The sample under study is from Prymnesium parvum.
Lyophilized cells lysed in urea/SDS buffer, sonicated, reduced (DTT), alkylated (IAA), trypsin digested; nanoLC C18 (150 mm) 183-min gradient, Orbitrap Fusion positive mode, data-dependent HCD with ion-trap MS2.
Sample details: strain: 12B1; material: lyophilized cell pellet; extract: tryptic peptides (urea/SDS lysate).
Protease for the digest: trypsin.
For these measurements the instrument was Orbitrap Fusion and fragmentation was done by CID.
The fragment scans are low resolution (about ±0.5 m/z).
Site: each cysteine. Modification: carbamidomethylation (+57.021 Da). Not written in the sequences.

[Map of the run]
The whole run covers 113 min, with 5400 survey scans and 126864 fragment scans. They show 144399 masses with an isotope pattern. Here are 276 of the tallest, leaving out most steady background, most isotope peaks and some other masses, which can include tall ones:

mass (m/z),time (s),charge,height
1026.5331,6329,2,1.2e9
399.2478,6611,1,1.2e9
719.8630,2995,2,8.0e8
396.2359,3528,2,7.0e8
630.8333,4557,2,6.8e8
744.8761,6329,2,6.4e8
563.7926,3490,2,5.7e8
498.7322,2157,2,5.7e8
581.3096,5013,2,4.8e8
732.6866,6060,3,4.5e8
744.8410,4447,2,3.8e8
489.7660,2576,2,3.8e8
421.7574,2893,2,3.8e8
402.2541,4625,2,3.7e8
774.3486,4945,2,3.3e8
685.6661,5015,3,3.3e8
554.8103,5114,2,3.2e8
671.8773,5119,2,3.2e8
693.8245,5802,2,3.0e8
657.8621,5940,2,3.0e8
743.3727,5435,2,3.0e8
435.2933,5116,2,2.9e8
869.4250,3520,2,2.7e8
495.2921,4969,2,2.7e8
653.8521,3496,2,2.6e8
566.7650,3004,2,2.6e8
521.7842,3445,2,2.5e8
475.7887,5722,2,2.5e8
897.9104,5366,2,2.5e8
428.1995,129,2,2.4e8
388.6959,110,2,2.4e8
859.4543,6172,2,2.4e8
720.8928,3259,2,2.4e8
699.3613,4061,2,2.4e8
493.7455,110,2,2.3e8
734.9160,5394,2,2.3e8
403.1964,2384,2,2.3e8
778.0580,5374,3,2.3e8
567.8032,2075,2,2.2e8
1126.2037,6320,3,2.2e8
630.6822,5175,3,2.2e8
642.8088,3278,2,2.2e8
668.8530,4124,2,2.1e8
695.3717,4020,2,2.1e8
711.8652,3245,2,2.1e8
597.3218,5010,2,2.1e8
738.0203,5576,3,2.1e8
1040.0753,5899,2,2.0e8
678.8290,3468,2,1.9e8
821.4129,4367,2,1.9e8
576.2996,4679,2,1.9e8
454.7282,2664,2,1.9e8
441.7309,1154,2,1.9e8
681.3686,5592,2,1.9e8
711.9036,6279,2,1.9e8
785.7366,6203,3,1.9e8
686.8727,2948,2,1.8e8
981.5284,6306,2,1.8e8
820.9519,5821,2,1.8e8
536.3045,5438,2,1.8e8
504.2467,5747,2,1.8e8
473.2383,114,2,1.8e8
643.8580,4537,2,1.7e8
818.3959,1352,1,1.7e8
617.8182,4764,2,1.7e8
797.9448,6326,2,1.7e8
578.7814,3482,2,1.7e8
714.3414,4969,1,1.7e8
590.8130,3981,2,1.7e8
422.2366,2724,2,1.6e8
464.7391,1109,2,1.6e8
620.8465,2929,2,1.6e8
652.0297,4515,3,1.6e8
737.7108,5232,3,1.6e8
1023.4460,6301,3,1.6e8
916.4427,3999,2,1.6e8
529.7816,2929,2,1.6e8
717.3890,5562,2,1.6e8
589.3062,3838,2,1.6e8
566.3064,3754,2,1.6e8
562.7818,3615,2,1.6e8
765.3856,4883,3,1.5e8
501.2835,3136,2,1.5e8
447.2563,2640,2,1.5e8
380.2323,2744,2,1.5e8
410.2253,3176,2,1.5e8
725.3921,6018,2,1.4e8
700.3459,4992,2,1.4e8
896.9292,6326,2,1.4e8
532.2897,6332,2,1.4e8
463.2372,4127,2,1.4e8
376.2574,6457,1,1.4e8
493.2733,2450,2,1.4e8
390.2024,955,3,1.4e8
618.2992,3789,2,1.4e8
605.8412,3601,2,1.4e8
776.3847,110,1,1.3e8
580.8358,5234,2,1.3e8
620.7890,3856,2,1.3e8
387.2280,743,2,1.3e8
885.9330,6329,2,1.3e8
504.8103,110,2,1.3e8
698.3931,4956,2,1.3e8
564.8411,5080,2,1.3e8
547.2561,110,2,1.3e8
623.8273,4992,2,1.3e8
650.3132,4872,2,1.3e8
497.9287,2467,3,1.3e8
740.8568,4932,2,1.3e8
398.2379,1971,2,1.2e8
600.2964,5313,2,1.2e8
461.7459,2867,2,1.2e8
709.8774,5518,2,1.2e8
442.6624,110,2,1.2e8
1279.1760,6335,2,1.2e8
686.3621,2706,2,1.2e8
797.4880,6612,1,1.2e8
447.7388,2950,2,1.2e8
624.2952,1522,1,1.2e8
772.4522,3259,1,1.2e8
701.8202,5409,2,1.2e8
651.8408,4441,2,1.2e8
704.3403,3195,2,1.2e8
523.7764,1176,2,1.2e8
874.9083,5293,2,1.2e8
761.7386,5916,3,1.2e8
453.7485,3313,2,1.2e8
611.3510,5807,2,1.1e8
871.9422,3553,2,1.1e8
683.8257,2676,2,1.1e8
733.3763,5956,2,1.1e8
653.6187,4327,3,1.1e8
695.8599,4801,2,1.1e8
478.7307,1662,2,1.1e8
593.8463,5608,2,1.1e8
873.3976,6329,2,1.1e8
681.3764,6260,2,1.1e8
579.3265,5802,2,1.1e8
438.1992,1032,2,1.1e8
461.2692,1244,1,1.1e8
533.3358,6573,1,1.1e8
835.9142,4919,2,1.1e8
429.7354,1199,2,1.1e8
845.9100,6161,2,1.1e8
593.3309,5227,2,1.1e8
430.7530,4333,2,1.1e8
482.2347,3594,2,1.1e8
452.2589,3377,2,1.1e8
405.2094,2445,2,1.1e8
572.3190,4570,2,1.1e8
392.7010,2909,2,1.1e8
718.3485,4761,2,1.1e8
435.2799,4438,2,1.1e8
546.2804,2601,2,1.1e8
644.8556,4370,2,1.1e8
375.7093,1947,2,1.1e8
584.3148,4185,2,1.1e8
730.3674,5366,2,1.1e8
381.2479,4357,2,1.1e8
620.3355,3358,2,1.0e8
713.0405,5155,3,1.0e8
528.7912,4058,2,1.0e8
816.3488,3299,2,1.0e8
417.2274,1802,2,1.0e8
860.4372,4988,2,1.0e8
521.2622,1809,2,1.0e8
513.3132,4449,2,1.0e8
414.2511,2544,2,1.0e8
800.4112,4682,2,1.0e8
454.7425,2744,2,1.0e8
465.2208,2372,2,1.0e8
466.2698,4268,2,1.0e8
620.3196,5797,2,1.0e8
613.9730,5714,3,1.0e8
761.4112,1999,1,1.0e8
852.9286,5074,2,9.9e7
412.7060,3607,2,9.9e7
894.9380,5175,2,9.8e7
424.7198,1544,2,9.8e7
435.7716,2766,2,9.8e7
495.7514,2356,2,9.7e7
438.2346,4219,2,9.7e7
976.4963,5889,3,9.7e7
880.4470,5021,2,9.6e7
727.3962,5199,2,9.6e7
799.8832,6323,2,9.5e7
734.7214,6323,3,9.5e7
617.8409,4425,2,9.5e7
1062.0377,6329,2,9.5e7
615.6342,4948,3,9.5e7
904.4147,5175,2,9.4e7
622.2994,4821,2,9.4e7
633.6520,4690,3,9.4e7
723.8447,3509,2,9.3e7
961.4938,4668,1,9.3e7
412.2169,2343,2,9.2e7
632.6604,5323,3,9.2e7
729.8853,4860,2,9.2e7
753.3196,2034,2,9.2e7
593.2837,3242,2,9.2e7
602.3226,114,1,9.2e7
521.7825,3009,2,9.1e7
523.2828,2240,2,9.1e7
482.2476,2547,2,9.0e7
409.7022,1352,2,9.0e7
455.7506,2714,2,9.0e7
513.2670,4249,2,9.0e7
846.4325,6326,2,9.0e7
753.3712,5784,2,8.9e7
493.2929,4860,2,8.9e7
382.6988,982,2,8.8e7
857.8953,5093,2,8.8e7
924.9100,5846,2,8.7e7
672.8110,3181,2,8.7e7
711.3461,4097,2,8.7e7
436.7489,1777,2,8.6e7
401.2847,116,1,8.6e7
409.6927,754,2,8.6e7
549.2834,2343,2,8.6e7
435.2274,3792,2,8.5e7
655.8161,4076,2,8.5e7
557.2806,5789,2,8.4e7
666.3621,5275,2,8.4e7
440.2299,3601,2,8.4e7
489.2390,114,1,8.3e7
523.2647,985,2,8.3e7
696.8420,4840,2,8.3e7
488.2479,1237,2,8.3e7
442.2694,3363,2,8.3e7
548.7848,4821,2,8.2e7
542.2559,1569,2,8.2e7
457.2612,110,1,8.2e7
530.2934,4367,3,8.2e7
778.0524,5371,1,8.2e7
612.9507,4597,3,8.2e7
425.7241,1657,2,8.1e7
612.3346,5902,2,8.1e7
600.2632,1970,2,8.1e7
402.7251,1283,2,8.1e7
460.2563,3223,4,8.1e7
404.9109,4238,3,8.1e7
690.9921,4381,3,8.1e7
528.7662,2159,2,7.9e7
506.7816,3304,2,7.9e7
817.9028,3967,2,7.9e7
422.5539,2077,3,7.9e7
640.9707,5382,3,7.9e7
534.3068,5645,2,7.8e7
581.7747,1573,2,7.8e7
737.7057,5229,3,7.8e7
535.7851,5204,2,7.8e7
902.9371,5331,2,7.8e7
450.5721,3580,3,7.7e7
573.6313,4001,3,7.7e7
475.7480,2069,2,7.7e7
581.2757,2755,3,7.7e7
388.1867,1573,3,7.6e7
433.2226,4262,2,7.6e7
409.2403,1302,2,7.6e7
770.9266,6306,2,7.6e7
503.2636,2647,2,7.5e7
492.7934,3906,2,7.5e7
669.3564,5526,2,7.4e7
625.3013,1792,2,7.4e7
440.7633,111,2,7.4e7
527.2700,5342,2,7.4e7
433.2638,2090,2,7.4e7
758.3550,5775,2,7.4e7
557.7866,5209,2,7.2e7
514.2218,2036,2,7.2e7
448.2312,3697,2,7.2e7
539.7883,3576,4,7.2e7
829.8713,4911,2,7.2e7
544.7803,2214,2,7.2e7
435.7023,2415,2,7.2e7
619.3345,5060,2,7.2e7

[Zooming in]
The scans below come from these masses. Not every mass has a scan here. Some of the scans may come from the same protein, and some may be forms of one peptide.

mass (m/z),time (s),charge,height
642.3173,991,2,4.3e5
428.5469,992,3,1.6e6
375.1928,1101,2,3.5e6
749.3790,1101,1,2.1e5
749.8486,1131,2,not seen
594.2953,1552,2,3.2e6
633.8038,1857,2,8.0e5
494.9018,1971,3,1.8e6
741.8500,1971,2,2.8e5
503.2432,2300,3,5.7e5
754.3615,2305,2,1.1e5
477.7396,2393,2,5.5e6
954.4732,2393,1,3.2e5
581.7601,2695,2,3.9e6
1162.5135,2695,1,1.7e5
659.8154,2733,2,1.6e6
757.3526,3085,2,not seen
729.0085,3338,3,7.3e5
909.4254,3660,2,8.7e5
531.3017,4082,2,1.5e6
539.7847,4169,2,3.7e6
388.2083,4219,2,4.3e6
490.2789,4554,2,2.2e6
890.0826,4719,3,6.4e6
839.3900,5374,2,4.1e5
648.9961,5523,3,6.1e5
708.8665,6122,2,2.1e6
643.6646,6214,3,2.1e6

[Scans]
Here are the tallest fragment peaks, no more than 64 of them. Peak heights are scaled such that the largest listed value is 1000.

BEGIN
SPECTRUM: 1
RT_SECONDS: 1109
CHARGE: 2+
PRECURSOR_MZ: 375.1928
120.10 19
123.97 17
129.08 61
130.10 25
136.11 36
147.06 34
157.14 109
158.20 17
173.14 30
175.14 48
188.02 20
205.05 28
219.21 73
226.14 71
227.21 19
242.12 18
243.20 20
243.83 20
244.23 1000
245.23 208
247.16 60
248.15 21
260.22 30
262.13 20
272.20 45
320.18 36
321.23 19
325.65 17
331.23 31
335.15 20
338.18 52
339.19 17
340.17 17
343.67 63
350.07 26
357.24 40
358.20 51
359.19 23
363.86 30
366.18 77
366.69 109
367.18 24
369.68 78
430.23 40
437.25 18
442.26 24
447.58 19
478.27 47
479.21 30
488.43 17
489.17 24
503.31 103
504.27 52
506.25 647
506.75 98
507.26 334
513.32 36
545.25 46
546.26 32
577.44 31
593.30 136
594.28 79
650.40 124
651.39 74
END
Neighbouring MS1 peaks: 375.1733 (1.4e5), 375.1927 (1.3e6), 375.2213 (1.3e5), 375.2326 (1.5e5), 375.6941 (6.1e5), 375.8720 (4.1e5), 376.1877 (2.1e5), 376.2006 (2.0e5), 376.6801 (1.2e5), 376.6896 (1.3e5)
Peptide matches:
1) VGYADPK (prob. 0.99)
Source protein: AMP-dependent synthetase/ligase domain-containing protein (AB1Y20_017771, A0AB34JMP8)
Marked peaks: Imm-Y (136.11); y1 (147.06); b2 (157.14); y2-H2O (226.14); y2 (244.23); b3 (320.18); y3 (359.19); y4 (430.23); a5 (478.27); b5 (506.25); y5 (593.30); y6 (650.40)

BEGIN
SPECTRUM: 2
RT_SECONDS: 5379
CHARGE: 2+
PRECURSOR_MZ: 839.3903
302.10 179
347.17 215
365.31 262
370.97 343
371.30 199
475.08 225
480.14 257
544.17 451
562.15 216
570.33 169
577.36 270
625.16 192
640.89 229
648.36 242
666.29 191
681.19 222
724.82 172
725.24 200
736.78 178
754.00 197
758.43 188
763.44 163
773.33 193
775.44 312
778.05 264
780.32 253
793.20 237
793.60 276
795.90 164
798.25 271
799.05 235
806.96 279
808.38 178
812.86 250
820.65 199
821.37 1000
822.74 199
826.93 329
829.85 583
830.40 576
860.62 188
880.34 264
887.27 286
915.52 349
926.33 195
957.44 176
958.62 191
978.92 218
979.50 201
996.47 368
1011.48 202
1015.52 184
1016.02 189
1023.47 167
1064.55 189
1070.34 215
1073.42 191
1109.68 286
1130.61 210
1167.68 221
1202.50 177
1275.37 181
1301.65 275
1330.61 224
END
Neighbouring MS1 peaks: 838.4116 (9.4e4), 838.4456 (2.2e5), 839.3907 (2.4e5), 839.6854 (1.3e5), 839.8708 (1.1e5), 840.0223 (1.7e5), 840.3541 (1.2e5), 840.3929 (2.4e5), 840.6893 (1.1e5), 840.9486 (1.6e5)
Peptide matches:
1) GVGYVEFYDPASVM(+15.99)K (prob. 0.90)
Source protein: RRM domain-containing protein (AB1Y20_023566, A0AB34JER4)
Marked peaks: y4 (480.14); a6 (577.36); y6 (648.36); y7 (763.44); precursor-H2O^2 (830.40); b8 (915.52); y8 (926.33); y9 (1073.42); y10 (1202.50); y11 (1301.65)

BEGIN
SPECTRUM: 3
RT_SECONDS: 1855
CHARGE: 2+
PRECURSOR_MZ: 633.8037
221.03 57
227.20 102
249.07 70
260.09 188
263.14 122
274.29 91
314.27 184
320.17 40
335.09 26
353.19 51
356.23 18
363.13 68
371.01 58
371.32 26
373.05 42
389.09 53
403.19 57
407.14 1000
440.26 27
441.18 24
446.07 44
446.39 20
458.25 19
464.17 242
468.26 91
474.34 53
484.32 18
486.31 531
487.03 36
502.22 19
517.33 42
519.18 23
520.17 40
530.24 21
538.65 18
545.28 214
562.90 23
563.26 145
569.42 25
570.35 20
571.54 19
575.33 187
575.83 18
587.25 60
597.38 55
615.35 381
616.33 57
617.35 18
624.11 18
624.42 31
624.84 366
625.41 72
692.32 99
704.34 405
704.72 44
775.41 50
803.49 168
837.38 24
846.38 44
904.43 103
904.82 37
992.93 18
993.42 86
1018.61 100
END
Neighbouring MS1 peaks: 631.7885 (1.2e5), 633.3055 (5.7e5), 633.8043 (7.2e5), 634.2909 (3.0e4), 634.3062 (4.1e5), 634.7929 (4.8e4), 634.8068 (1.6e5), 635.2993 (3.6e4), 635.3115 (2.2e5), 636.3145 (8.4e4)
Peptide matches:
1) (-17.03)-QHNTVETAEVR (prob. 0.99)
Source protein: Coatomer subunit delta (AB1Y20_012025, A0AB34IPR6)
Marked peaks: a2 (221.03); b2 (249.07); y2 (274.29); a3 (335.09); b3 (363.13); y3 (403.19); b4 (464.17); y4 (474.34); b5-H2O (545.28); b5 (563.26); y5 (575.33); precursor-H2O^2 (624.84); b6 (692.32); y6 (704.34); b7-H2O (775.41); y7 (803.49); b8-H2O (846.38); y8 (904.43); b9 (993.42); y9 (1018.61)

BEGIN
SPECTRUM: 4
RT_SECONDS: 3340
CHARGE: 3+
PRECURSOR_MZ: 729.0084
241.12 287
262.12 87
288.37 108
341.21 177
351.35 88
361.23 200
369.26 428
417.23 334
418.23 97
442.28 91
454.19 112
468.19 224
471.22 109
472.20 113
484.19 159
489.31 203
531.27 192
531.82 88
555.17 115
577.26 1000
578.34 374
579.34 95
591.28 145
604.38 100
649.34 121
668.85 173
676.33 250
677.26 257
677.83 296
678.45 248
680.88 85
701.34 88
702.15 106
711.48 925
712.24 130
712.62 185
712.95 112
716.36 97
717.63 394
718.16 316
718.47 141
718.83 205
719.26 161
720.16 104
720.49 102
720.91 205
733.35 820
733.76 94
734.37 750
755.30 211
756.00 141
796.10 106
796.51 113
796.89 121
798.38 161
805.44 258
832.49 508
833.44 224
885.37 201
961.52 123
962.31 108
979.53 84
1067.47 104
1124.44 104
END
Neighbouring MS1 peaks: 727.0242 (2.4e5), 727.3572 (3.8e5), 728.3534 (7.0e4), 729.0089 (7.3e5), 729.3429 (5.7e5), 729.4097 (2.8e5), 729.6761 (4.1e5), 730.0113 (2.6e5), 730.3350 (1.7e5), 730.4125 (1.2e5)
Peptide matches:
1) LHGIAVGNGCSGTEVGVCGGQR (prob. 0.90)
Source protein: Carboxypeptidase (AB1Y20_020105, A0AB34JW57)
Marked peaks: y4 (417.23); y4 13C (418.23); y10^2 (531.82); y5 (577.26); y5 13C (578.34); b6 (591.28); y6 (676.33); b14^2 (677.26); y7-NH3 (716.36); y7 (733.35); b16^2 (755.30); b17-H2O^2 (796.10); y8 (832.49); y8 13C (833.44); b18^2 (885.37); y9 or b10-H2O (961.52); b10 (979.53)

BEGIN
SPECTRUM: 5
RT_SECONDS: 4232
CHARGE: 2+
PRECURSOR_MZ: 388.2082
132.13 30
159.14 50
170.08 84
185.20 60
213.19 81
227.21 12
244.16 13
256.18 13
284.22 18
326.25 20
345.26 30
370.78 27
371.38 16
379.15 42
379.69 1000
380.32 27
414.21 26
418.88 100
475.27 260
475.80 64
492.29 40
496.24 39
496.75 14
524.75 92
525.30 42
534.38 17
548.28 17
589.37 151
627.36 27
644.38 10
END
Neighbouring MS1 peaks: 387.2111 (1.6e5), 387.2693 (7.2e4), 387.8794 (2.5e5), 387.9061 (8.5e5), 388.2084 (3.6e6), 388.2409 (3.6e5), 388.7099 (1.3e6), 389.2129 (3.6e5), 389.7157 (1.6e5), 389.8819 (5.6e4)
Peptide matches:
1) MGTKGGPK (prob. 0.90)
Source protein: Phosphoglycerate dehydrogenase (AB1Y20_009476, A0AB34K1J7)
Marked peaks: y2 (244.16); precursor-H2O^2 (379.69); b5 (475.27); y7-NH3 (627.36)

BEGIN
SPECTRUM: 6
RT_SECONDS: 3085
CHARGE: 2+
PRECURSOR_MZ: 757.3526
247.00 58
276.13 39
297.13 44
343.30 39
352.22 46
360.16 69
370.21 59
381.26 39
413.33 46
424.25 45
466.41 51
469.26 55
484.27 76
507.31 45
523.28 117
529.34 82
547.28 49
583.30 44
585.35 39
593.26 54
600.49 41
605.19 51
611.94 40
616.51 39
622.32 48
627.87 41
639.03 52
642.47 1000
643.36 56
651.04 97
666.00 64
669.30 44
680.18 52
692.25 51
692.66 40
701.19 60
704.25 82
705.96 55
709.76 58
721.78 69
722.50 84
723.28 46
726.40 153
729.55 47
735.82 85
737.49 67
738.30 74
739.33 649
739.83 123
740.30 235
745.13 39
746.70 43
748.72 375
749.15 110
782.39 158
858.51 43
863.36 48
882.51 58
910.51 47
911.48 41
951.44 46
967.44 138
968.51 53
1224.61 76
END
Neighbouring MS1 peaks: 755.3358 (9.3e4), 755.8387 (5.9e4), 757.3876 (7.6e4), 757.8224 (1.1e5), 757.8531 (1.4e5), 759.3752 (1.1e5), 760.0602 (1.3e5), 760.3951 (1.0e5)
Peptide matches:
1) TASSSLGQMQYNAR (prob. 0.99)
Source protein: 1-phosphatidylinositol 4-kinase (AB1Y20_015906, A0AB34K4A8)
Marked peaks: y3 (360.16); y8^2 (484.27); y4 (523.28); b6-H2O (529.34); b6 (547.28); y11^2 (627.87); precursor-H2O^2 (748.72); precursor-NH3^2 (749.15); y6 (782.39); b9 (863.36); y7 (910.51); y8 (967.44); y8 13C (968.51)

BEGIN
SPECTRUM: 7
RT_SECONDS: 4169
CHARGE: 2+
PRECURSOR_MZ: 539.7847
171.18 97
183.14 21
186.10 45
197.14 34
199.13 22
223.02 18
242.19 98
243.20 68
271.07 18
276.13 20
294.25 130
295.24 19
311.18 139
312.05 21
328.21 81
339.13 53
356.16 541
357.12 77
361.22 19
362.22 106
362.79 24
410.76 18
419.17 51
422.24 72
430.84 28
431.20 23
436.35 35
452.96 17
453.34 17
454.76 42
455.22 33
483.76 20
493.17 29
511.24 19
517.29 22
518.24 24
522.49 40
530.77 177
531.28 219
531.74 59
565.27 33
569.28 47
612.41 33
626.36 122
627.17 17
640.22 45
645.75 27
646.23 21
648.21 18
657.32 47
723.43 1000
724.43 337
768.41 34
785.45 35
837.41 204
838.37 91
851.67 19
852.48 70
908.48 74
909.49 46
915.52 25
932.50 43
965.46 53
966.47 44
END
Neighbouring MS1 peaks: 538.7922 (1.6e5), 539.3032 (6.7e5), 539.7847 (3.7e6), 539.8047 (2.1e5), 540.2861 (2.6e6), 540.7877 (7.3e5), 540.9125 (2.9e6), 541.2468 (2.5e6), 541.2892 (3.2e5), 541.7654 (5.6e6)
Peptide matches:
1) LGANPGFQFK (prob. 0.99)
Source protein: Coatomer subunit delta (AB1Y20_012025, A0AB34IPR6)
Marked peaks: b2 (171.18); b3 (242.19); y2 (294.25); a4 (328.21); b4-NH3 (339.13); b4 (356.16); b4 13C (357.12); y6^2 (362.22); y3 (422.24); b5 (453.34); y8^2 (454.76); b6-NH3 (493.17); precursor-H2O^2 (530.77); y4 (569.28); y5 (626.36); y5 13C (627.17); b7 (657.32); y6 (723.43); y6 13C (724.43); b8-NH3 (768.41); b8 (785.45); y7 (837.41); y7 13C (838.37); y8 (908.48); y8 13C (909.49); b9-NH3 (915.52); b9 (932.50); y9 (965.46)

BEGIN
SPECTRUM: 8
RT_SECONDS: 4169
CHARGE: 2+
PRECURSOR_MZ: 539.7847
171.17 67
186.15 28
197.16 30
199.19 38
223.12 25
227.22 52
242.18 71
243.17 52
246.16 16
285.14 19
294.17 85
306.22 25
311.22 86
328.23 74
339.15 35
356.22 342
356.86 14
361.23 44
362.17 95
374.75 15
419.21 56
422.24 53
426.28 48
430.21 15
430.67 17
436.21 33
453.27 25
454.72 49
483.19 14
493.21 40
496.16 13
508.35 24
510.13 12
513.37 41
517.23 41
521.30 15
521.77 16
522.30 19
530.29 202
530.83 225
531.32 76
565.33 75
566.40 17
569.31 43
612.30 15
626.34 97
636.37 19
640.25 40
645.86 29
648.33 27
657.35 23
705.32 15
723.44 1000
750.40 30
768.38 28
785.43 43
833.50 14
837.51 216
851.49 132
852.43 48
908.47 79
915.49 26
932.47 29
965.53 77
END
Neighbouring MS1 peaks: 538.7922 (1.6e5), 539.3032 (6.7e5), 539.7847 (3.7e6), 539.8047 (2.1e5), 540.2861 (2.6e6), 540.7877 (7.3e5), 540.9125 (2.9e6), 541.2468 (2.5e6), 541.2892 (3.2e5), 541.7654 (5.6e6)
The same precursor as scan 7 and at about the same time. Shared peaks include that scan's y4, y5, y6, y6^2, y7, y8, y8^2 and y9.
Peptide matches:
1) LGANPGFQFK (prob. 0.99)
Source protein: Coatomer subunit delta (AB1Y20_012025, A0AB34IPR6)
Marked peaks: b2 (171.17); b3 (242.18); y2 (294.17); a4 (328.23); b4-NH3 (339.15); b4 (356.22); y6^2 (362.17); y7^2 (419.21); y3 (422.24); b5-NH3 (436.21); b5 (453.27); y8^2 (454.72); b6-NH3 (493.21); precursor-H2O^2 (530.83); y4 (569.31); y5 (626.34); b7-NH3 (640.25); b7 (657.35); y6 (723.44); b8-NH3 (768.38); b8 (785.43); y7 (837.51); y8 (908.47); b9-NH3 (915.49); b9 (932.47); y9 (965.53)

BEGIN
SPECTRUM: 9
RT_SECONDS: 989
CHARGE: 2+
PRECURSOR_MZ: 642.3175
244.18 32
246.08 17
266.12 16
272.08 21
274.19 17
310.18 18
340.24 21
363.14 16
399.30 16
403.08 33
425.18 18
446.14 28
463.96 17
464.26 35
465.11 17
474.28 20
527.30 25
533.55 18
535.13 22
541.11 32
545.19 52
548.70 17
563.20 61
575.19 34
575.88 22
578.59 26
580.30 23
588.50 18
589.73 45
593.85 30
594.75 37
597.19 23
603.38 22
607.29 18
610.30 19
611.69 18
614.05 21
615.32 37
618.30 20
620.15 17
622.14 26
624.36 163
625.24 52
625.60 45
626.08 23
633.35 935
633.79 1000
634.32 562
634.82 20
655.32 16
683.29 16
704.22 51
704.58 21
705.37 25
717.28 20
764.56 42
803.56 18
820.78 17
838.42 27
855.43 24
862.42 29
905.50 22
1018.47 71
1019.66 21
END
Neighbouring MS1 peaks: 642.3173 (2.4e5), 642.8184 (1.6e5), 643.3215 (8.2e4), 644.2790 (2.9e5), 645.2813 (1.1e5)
Relative to scan 3, the neutral mass is about 17.03 Da heavier. Recurring here: scan 3's y3, y4, y5, y6 and y9. Moved by the same mass: scan 3's b5 to 580.30.
Peptide matches:
1) QHNTVETAEVR (prob. 0.99)
Source protein: Coatomer subunit delta (AB1Y20_012025, A0AB34IPR6)
Marked peaks: y3 (403.08); y4 (474.28); b5-NH3 (563.20); y5 (575.19); b5 (580.30); precursor-H2O^2 (633.35); y6 (704.22); y9 (1018.47); y9 13C (1019.66)

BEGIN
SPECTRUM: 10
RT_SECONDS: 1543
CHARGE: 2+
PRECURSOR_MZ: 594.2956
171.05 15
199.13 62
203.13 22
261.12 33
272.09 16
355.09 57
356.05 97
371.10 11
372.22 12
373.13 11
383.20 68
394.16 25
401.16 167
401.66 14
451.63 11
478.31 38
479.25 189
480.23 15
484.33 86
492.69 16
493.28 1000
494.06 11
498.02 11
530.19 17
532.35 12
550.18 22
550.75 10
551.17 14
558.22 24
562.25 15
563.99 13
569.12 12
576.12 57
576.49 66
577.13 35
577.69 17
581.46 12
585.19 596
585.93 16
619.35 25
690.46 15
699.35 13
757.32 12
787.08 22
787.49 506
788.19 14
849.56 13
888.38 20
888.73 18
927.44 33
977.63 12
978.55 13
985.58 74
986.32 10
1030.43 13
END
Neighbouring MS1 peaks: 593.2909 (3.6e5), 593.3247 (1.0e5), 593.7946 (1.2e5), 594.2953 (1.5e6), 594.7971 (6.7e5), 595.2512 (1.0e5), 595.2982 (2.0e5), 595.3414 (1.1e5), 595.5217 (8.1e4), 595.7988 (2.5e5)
Peptide matches:
1) SDPTPASTAVGGK (prob. 0.99)
Source protein: Coatomer subunit delta (AB1Y20_012025, A0AB34IPR6)
Marked peaks: b2 (203.13); y3 (261.12); b4-H2O (383.20); y9^2 (394.16); b4 (401.16); y11-H2O^2 (484.33); y11^2 (493.28); precursor-H2O^2 (585.19); y7 (619.35); y9 (787.49); b10 (927.44); y11 (985.58)

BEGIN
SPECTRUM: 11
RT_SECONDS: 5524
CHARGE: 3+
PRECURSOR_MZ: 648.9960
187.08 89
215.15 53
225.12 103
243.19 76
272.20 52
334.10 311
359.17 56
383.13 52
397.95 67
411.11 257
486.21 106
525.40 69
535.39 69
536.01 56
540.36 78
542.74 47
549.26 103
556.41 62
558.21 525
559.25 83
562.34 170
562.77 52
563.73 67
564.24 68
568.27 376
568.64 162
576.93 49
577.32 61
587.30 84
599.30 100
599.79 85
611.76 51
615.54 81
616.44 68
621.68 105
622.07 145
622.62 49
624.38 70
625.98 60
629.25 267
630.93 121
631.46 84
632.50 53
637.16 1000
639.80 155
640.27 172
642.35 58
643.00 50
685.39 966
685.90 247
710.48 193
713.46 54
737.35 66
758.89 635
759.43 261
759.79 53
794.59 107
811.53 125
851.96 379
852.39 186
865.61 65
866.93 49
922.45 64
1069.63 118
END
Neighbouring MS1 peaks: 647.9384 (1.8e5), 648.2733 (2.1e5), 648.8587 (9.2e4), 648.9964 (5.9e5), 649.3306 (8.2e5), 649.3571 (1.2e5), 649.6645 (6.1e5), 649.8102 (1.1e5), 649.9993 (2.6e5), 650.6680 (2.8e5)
Peptide matches:
1) ELGEM(+15.99)ATQFGAGLVHLGAK (prob. 0.99)
Source protein: AMP-dependent synthetase/ligase domain-containing protein (AB1Y20_017771, A0AB34JMP8)
Marked peaks: b2-H2O (225.12); b2 (243.19); a3 (272.20); y8^2 (397.95); b4-H2O (411.11); y5 (525.40); y11^2 (535.39); b5-H2O (558.21); b5-H2O 13C (559.25); y17^3 (568.27); y12^2 (599.30); y6 (624.38); b6-H2O (629.25); y14^2 (685.39); y7 (737.35); y15^2 (758.89); y8 (794.59); y17^2 (851.96); y9 (865.61); y10 (922.45); y11 (1069.63)

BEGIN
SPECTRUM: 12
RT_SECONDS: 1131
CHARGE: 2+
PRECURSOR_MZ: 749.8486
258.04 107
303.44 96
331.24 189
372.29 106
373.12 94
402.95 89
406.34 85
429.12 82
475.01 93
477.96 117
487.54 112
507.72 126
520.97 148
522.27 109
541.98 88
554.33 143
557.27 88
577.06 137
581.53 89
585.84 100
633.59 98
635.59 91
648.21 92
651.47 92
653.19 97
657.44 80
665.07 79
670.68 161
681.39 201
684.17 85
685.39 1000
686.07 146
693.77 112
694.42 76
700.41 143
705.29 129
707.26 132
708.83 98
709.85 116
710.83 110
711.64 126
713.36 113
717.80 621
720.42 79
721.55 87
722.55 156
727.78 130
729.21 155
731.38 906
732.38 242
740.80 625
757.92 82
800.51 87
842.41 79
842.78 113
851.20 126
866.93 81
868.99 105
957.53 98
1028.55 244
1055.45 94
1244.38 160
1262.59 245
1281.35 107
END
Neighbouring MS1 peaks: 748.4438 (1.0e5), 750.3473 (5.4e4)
Peptide matches:
1) VHSM(+15.99)ADINGEGQPK (prob. 0.99)
Source protein: AMP-dependent synthetase/ligase domain-containing protein (AB1Y20_017771, A0AB34JMP8)
Marked peaks: y3 (372.29); y4 (429.12); b6 (657.44); y13^2 (700.41); y7 (729.21); precursor-H2O^2 (740.80); y8 (842.41); y9 (957.53); y10 (1028.55); y12 (1262.59)

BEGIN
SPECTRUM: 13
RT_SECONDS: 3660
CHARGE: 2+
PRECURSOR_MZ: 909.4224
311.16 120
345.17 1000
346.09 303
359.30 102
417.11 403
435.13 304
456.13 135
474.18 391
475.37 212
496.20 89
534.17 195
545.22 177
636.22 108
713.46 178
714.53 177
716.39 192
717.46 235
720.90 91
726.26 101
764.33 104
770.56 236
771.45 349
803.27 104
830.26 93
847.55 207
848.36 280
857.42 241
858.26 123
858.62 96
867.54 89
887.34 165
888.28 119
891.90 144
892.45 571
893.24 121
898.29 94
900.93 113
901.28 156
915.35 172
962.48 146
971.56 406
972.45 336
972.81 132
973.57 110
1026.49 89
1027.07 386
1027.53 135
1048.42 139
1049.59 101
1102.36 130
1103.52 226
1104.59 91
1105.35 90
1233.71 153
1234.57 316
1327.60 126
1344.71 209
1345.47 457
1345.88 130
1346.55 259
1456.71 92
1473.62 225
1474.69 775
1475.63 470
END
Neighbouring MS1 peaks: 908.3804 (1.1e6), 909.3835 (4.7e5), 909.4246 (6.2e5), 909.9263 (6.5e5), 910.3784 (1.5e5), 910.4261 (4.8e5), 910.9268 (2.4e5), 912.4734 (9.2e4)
Peptide matches:
1) NVAAASAMMGGSGPAAEPTK (prob. 0.99)
Source protein: RRM domain-containing protein (AB1Y20_023566, A0AB34JER4)
Marked peaks: y3 (345.17); y4 (474.18); b6-H2O (496.20); y5 (545.22); y7 (713.46); b8 (716.39); y8 (770.56); b9-NH3 (830.26); b9 (847.55); y9 (857.42); y9 13C (858.26); b10-NH3 (887.34); b10-NH3 13C (888.28); y11 (971.56); b12 (1048.42); b12 13C (1049.59); y12 (1102.36); y13 (1233.71); b16-NH3 (1327.60); b16 (1344.71); b17-NH3 (1456.71); b17 (1473.62)

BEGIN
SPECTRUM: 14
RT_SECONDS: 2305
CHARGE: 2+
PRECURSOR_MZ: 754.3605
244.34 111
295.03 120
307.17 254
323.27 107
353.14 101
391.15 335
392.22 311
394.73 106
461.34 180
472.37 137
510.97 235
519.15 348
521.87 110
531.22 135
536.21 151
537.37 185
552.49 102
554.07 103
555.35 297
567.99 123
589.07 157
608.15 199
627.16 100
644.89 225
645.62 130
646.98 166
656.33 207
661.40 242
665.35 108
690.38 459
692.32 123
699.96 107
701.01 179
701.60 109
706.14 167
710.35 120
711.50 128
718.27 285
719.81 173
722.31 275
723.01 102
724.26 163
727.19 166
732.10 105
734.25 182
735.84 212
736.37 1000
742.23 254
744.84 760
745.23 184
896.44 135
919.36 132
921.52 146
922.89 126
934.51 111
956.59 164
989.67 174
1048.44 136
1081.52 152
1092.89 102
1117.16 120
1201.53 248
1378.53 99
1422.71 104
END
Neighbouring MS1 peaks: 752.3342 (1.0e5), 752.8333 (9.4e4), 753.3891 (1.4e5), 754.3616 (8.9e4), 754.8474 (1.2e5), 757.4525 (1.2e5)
Peptide matches:
1) KGQLCTSLTPDCK (prob. 0.95)
Source protein: AMP-dependent synthetase/ligase domain-containing protein (AB1Y20_017771, A0AB34JMP8)
Marked peaks: y2 (307.17); y8^2 (461.34); y4 (519.15); y12^2 (690.38); precursor-H2O^2 (745.23); y8 (921.52); b9 (989.67); y9 (1081.52); b11 (1201.53)

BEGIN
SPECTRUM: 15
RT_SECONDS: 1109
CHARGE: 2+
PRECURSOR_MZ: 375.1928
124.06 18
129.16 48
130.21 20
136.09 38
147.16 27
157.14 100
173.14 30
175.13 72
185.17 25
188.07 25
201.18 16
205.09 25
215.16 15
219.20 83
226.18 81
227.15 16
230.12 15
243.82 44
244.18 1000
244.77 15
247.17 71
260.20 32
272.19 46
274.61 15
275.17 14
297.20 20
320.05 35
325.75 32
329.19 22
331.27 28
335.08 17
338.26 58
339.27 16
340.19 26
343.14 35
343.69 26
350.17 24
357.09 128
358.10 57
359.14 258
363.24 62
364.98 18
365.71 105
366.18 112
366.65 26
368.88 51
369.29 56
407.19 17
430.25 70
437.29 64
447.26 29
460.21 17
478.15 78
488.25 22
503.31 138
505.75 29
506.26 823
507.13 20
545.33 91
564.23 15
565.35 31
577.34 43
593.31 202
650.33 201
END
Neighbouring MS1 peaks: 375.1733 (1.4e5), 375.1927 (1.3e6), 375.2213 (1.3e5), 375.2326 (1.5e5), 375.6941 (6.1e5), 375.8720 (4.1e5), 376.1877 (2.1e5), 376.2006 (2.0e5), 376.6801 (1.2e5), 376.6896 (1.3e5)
The same precursor as scan 1 and at about the same time. Shared peaks include that scan's b2, b5, y1, y2, y3, y4, y5 and y6.
Peptide matches:
1) VGYADPK (prob. 0.99)
Source protein: AMP-dependent synthetase/ligase domain-containing protein (AB1Y20_017771, A0AB34JMP8)
Marked peaks: Imm-Y (136.09); y1 (147.16); b2 (157.14); y2-H2O (226.18); y2 (244.18); y3 (359.14); a4 (363.24); precursor-H2O^2 (366.18); y4 (430.25); b5-H2O (488.25); b5 (506.26); b5 13C (507.13); y5 (593.31); y6 (650.33)

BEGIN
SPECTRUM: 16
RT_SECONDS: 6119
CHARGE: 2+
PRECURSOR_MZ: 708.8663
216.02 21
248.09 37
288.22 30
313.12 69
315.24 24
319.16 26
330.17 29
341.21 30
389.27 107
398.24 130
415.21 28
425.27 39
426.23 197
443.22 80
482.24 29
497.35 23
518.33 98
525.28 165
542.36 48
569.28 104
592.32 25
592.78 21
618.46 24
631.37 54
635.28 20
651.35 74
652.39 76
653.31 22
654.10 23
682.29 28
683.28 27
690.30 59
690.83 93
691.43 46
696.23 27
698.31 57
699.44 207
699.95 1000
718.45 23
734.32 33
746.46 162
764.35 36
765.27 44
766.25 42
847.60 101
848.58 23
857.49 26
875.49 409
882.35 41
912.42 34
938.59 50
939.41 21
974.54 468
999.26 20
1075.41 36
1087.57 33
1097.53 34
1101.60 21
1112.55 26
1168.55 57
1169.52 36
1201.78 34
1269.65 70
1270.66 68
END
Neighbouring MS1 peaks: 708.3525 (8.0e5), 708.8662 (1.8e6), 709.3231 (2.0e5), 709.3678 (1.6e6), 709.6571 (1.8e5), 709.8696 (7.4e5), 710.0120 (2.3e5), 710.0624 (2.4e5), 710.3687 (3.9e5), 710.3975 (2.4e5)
Peptide matches:
1) QSNIVEDLETLR (prob. 0.99)
Source protein: Coatomer subunit delta (AB1Y20_012025, A0AB34IPR6)
Marked peaks: b2 (216.02); y2 (288.22); b3-NH3 (313.12); b3 (330.17); y3 (389.27); a4 (415.21); b4-H2O (425.27); b4-NH3 (426.23); b4 (443.22); y4 (518.33); b5-NH3 (525.28); b5 (542.36); y5 (631.37); precursor-H2O^2 (699.95); y6 (746.46); y7-H2O (857.49); y7 (875.49); b8-NH3 (882.35); y8 (974.54); y9 (1087.57); a10 (1101.60); b10-NH3 (1112.55); y10 (1201.78)

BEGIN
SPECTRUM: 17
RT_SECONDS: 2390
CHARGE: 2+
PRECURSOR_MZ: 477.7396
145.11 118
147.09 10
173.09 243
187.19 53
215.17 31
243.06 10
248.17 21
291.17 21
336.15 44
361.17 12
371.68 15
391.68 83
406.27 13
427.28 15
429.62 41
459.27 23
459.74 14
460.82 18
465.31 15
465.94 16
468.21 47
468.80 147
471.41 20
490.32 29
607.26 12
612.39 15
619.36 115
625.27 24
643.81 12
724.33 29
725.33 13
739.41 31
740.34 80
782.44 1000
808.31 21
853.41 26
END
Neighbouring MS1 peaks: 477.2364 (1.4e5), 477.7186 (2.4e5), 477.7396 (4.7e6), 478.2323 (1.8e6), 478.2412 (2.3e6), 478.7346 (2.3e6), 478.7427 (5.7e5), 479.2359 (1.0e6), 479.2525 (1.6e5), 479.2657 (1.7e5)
Peptide matches:
1) TAYEELTK (prob. 0.99)
Source protein: AMP-dependent synthetase/ligase domain-containing protein (AB1Y20_017771, A0AB34JMP8)
Marked peaks: a2 (145.11); y1 (147.09); b2 (173.09); y2 (248.17); b3 (336.15); y6^2 (391.68); precursor-H2O^2 (468.80); y4 (490.32); y5 (619.36); y6 (782.44); b7 (808.31); y7 (853.41)

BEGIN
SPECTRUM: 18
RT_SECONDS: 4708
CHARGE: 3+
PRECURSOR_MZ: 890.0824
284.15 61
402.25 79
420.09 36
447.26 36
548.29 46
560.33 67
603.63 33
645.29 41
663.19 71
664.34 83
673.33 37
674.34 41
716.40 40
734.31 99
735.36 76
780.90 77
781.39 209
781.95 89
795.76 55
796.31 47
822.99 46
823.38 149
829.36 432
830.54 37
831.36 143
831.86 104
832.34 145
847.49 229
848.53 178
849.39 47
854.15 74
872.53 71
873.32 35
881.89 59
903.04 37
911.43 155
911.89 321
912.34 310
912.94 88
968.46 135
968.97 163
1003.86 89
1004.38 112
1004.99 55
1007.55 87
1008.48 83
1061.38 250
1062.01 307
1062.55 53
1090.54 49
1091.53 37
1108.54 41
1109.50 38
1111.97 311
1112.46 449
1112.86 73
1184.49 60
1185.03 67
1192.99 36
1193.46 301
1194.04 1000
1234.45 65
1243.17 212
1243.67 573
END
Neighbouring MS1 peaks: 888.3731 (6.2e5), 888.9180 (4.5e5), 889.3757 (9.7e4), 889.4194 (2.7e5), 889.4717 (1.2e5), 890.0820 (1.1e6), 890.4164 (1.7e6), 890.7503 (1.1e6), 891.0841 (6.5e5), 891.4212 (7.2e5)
Peptide matches:
1) AIVYTDAICTPEECKEDLSAPASK (prob. 0.99)
Source protein: AMP-dependent synthetase/ligase domain-containing protein (AB1Y20_017771, A0AB34JMP8)
Marked peaks: b3 (284.15); y4 (402.25); b4 (447.26); b5 (548.29); y6 (560.33); b6-H2O (645.29); b6 (663.19); y7 (673.33); b7-H2O (716.40); b7 (734.31); y14^2 (780.90); y15^2 (831.36); b8 (847.49); y16^2 (911.89); y18^2 (1003.86); b9 (1007.55); y19^2 (1061.38); b10-H2O (1090.54); b10-H2O 13C (1091.53); b10 (1108.54); y20^2 (1111.97); y21^2 (1193.46)

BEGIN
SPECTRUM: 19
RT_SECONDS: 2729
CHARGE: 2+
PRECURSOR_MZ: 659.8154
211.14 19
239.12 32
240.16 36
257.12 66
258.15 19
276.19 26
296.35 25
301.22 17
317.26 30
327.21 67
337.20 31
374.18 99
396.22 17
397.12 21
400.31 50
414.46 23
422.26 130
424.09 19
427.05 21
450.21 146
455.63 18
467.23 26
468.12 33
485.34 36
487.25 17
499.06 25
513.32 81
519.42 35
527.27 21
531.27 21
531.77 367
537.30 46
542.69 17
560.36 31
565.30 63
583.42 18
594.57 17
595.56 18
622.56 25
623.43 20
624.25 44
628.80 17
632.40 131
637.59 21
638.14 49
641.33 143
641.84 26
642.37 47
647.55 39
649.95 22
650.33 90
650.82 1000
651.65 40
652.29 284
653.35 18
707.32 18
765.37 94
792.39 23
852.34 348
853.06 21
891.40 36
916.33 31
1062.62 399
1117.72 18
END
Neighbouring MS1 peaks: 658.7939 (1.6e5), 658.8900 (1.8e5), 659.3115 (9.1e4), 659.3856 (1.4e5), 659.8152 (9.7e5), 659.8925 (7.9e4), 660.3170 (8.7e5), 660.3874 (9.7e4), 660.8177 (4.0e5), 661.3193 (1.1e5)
Peptide matches:
1) QQPISLSCEEK (prob. 0.99)
Source protein: Coatomer subunit delta (AB1Y20_012025, A0AB34IPR6)
Marked peaks: b2-H2O (239.12); b2-NH3 (240.16); b2 (257.12); y2 (276.19); b3-NH3 (337.20); y6-H2O^2 (374.18); b4-NH3 (450.21); b4 (467.23); y9^2 (531.77); b5-NH3 (537.30); y4 (565.30); b6-NH3 (650.33); precursor-H2O^2 (650.82); y5 (652.29); y5 13C (653.35); y6 (765.37); y7 (852.34); y9 (1062.62)

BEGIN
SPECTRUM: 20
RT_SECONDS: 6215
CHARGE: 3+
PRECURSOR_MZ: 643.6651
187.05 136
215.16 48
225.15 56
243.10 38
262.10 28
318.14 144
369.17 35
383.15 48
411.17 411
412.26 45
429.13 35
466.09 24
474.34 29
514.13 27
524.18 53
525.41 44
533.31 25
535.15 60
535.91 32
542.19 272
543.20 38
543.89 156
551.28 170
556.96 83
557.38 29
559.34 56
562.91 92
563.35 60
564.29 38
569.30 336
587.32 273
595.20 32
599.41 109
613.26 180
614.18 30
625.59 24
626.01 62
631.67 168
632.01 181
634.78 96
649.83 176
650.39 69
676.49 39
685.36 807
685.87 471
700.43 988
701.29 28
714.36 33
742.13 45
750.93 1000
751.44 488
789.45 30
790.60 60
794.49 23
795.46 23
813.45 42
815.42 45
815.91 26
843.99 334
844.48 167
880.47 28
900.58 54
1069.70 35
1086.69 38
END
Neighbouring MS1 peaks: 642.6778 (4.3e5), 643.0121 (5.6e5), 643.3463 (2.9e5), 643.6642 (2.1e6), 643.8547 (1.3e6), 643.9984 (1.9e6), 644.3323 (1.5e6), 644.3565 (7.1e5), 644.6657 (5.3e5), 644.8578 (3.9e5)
Relative to scan 11, the neutral mass is about 15.99 Da lighter. The peaks in common include scan 11's b2, y8, y11, y12^2 and y14^2. Moved by the same mass, divided by the ion's charge: that scan's y15^2 to 750.93, y17^2 to 843.99.
Peptide matches:
1) ELGEMATQFGAGLVHLGAK (prob. 0.99)
Source protein: AMP-dependent synthetase/ligase domain-containing protein (AB1Y20_017771, A0AB34JMP8)
Marked peaks: b2-H2O (225.15); b2 (243.10); b4-H2O (411.17); b4-H2O 13C (412.26); b4 (429.13); b5-H2O (542.19); b5-H2O 13C (543.20); y12^2 (599.41); b6-H2O (613.26); b6-H2O 13C (614.18); y13^2 (649.83); y14^2 (685.36); b7-H2O (714.36); y15^2 (750.93); y8 (794.49); y16^2 (815.42); y17^2 (843.99); y18^2 (900.58); y11 (1069.70)

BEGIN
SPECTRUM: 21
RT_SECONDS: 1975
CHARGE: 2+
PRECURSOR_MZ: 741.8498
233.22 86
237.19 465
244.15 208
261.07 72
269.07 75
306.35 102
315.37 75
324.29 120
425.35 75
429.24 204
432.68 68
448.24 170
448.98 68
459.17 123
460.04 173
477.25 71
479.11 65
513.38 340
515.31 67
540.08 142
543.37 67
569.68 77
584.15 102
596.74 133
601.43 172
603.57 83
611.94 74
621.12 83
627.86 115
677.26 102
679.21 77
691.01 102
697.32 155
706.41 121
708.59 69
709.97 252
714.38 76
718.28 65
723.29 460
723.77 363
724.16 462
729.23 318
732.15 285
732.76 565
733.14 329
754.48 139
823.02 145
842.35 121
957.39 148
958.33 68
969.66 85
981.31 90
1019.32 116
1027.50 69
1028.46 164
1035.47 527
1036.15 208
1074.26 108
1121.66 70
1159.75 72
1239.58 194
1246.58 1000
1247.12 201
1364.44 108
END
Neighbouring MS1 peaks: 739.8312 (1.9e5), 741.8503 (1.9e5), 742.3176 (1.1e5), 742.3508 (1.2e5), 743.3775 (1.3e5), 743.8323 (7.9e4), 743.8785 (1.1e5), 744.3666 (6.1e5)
Against scan 12, this peptide measures about 16.00 Da lighter. The peaks in common include scan 12's y4, y7, y8, y9 and y10. Moved by the same mass: scan 12's y12 to 1246.58.
Peptide matches:
1) VHSMADINGEGQPK (prob. 0.99)
Source protein: AMP-dependent synthetase/ligase domain-containing protein (AB1Y20_017771, A0AB34JMP8)
Marked peaks: b2 (237.19); y2 (244.15); b3 (324.29); y4 (429.24); y9^2 (479.11); y7 (729.23); precursor-H2O^2 (732.76); b7 (754.48); y8 (842.35); y9 (957.39); y9 13C (958.33); y10 (1028.46); b12 (1239.58); y12 (1246.58)

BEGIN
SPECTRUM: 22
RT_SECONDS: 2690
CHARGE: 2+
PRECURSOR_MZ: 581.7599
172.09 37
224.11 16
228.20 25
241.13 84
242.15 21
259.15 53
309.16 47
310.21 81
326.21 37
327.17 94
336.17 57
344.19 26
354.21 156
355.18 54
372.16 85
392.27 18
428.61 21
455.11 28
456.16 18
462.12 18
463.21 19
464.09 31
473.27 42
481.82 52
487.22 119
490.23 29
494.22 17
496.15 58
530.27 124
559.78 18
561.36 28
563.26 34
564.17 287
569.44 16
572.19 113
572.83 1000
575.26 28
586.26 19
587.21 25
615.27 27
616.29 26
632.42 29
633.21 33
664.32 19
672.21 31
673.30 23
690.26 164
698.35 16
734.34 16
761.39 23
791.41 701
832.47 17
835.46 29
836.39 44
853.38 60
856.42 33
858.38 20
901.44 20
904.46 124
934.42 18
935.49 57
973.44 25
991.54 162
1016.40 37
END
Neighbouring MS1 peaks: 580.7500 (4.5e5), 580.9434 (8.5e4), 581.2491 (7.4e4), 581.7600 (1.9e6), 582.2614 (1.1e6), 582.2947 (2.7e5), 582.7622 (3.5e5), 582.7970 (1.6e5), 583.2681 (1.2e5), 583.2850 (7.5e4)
Peptide matches:
1) GNSITCGYYK (prob. 0.99)
Source protein: AMP-dependent synthetase/ligase domain-containing protein (AB1Y20_017771, A0AB34JMP8)
Marked peaks: b2 (172.09); b3-H2O (241.13); b3 (259.15); y2 (310.21); a4 (344.19); b4-H2O (354.21); b4 (372.16); y8-H2O^2 (487.22); y4 (530.27); precursor-H2O^2 (572.83); b6-H2O (615.27); b6 (633.21); y5 or b7 (690.26); y6 (791.41); b8-H2O (835.46); b8-NH3 (836.39); b8 (853.38); y7 (904.46); y8-H2O (973.44); y8 (991.54); b9 (1016.40)

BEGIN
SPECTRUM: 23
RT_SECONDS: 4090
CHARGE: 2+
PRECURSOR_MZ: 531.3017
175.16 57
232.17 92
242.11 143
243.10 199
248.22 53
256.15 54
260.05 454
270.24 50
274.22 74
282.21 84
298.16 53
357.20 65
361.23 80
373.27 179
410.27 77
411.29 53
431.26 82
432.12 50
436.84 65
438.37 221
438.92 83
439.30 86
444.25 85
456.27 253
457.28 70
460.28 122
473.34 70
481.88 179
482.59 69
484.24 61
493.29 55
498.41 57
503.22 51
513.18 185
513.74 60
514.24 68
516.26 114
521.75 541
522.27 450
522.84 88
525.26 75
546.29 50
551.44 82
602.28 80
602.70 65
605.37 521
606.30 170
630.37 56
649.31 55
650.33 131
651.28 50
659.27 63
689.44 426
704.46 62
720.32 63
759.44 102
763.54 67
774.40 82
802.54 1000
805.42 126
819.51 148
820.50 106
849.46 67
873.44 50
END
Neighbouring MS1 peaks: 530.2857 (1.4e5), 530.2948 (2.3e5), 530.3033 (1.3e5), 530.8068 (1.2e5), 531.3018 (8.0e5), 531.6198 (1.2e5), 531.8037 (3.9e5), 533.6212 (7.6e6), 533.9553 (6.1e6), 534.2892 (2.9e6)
Peptide matches:
1) VCLSAAVLTK (prob. 0.99)
Source protein: Coatomer subunit delta (AB1Y20_012025, A0AB34IPR6)
Marked peaks: a2 (232.17); b2-H2O (242.11); b2-NH3 (243.10); y2 (248.22); b2 (260.05); y3 (361.23); b3 (373.27); b4 or y4 (460.28); y9^2 (481.88); b5-H2O (513.18); precursor-H2O^2 (522.27); b6 (602.28); y7 (689.44); y8 (802.54)

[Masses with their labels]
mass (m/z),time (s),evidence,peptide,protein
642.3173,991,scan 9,QHNTVETAEVR,Coatomer subunit delta (A0AB34IPR6)
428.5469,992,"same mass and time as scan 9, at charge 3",QHNTVETAEVR,Coatomer subunit delta (A0AB34IPR6)
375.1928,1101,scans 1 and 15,VGYADPK,AMP-dependent synthetase/ligase domain-containing protein (A0AB34JMP8)
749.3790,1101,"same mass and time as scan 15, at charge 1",VGYADPK,AMP-dependent synthetase/ligase domain-containing protein (A0AB34JMP8)
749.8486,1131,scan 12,VHSM(+15.99)ADINGEGQPK,AMP-dependent synthetase/ligase domain-containing protein (A0AB34JMP8)
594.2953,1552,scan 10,SDPTPASTAVGGK,Coatomer subunit delta (A0AB34IPR6)
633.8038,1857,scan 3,(-17.03)-QHNTVETAEVR,Coatomer subunit delta (A0AB34IPR6)
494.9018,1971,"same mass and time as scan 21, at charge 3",VHSMADINGEGQPK,AMP-dependent synthetase/ligase domain-containing protein (A0AB34JMP8)
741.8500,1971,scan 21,VHSMADINGEGQPK,AMP-dependent synthetase/ligase domain-containing protein (A0AB34JMP8)
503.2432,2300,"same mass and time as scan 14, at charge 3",KGQLCTSLTPDCK,AMP-dependent synthetase/ligase domain-containing protein (A0AB34JMP8)
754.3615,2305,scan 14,KGQLCTSLTPDCK,AMP-dependent synthetase/ligase domain-containing protein (A0AB34JMP8)
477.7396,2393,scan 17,TAYEELTK,AMP-dependent synthetase/ligase domain-containing protein (A0AB34JMP8)
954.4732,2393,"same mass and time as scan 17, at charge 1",TAYEELTK,AMP-dependent synthetase/ligase domain-containing protein (A0AB34JMP8)
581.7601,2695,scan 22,GNSITCGYYK,AMP-dependent synthetase/ligase domain-containing protein (A0AB34JMP8)
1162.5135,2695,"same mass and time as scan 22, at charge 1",GNSITCGYYK,AMP-dependent synthetase/ligase domain-containing protein (A0AB34JMP8)
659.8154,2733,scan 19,QQPISLSCEEK,Coatomer subunit delta (A0AB34IPR6)
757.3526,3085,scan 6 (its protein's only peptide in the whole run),TASSSLGQMQYNAR,1-phosphatidylinositol 4-kinase (A0AB34K4A8) (rests on one peptide)
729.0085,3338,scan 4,LHGIAVGNGCSGTEVGVCGGQR,Carboxypeptidase (A0AB34JW57)
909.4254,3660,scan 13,NVAAASAMMGGSGPAAEPTK,RRM domain-containing protein (A0AB34JER4)
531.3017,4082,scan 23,VCLSAAVLTK,Coatomer subunit delta (A0AB34IPR6)
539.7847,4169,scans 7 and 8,LGANPGFQFK,Coatomer subunit delta (A0AB34IPR6)
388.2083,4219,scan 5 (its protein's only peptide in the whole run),MGTKGGPK,Phosphoglycerate dehydrogenase (A0AB34K1J7) (rests on one peptide)
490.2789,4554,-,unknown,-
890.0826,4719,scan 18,AIVYTDAICTPEECKEDLSAPASK,AMP-dependent synthetase/ligase domain-containing protein (A0AB34JMP8)
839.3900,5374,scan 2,GVGYVEFYDPASVM(+15.99)K,RRM domain-containing protein (A0AB34JER4)
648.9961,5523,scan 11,ELGEM(+15.99)ATQFGAGLVHLGAK,AMP-dependent synthetase/ligase domain-containing protein (A0AB34JMP8)
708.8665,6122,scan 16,QSNIVEDLETLR,Coatomer subunit delta (A0AB34IPR6)
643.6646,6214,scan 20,ELGEMATQFGAGLVHLGAK,AMP-dependent synthetase/ligase domain-containing protein (A0AB34JMP8)

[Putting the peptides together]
- Scans 1, 11, 12, 14, 15, 17, 18, 20, 21 and 22: 7 peptides of AMP-dependent synthetase/ligase domain-containing protein (AB1Y20_017771, A0AB34JMP8). These scans cover residues 92-105, 117-137, 179-197, 281-304, 405-411 and 597-606 of its 788 residues.
- Scans 2 and 13: 2 peptides of RRM domain-containing protein (AB1Y20_023566, A0AB34JER4). These scans cover residues 172-186 and 218-237 of its 452 residues.
- Scans 3, 7, 8, 9, 10, 16, 19 and 23: 6 peptides of Coatomer subunit delta (AB1Y20_012025, A0AB34IPR6). These scans cover residues 2-11, 45-55, 73-84, 269-292 and 330-339 of its 524 residues.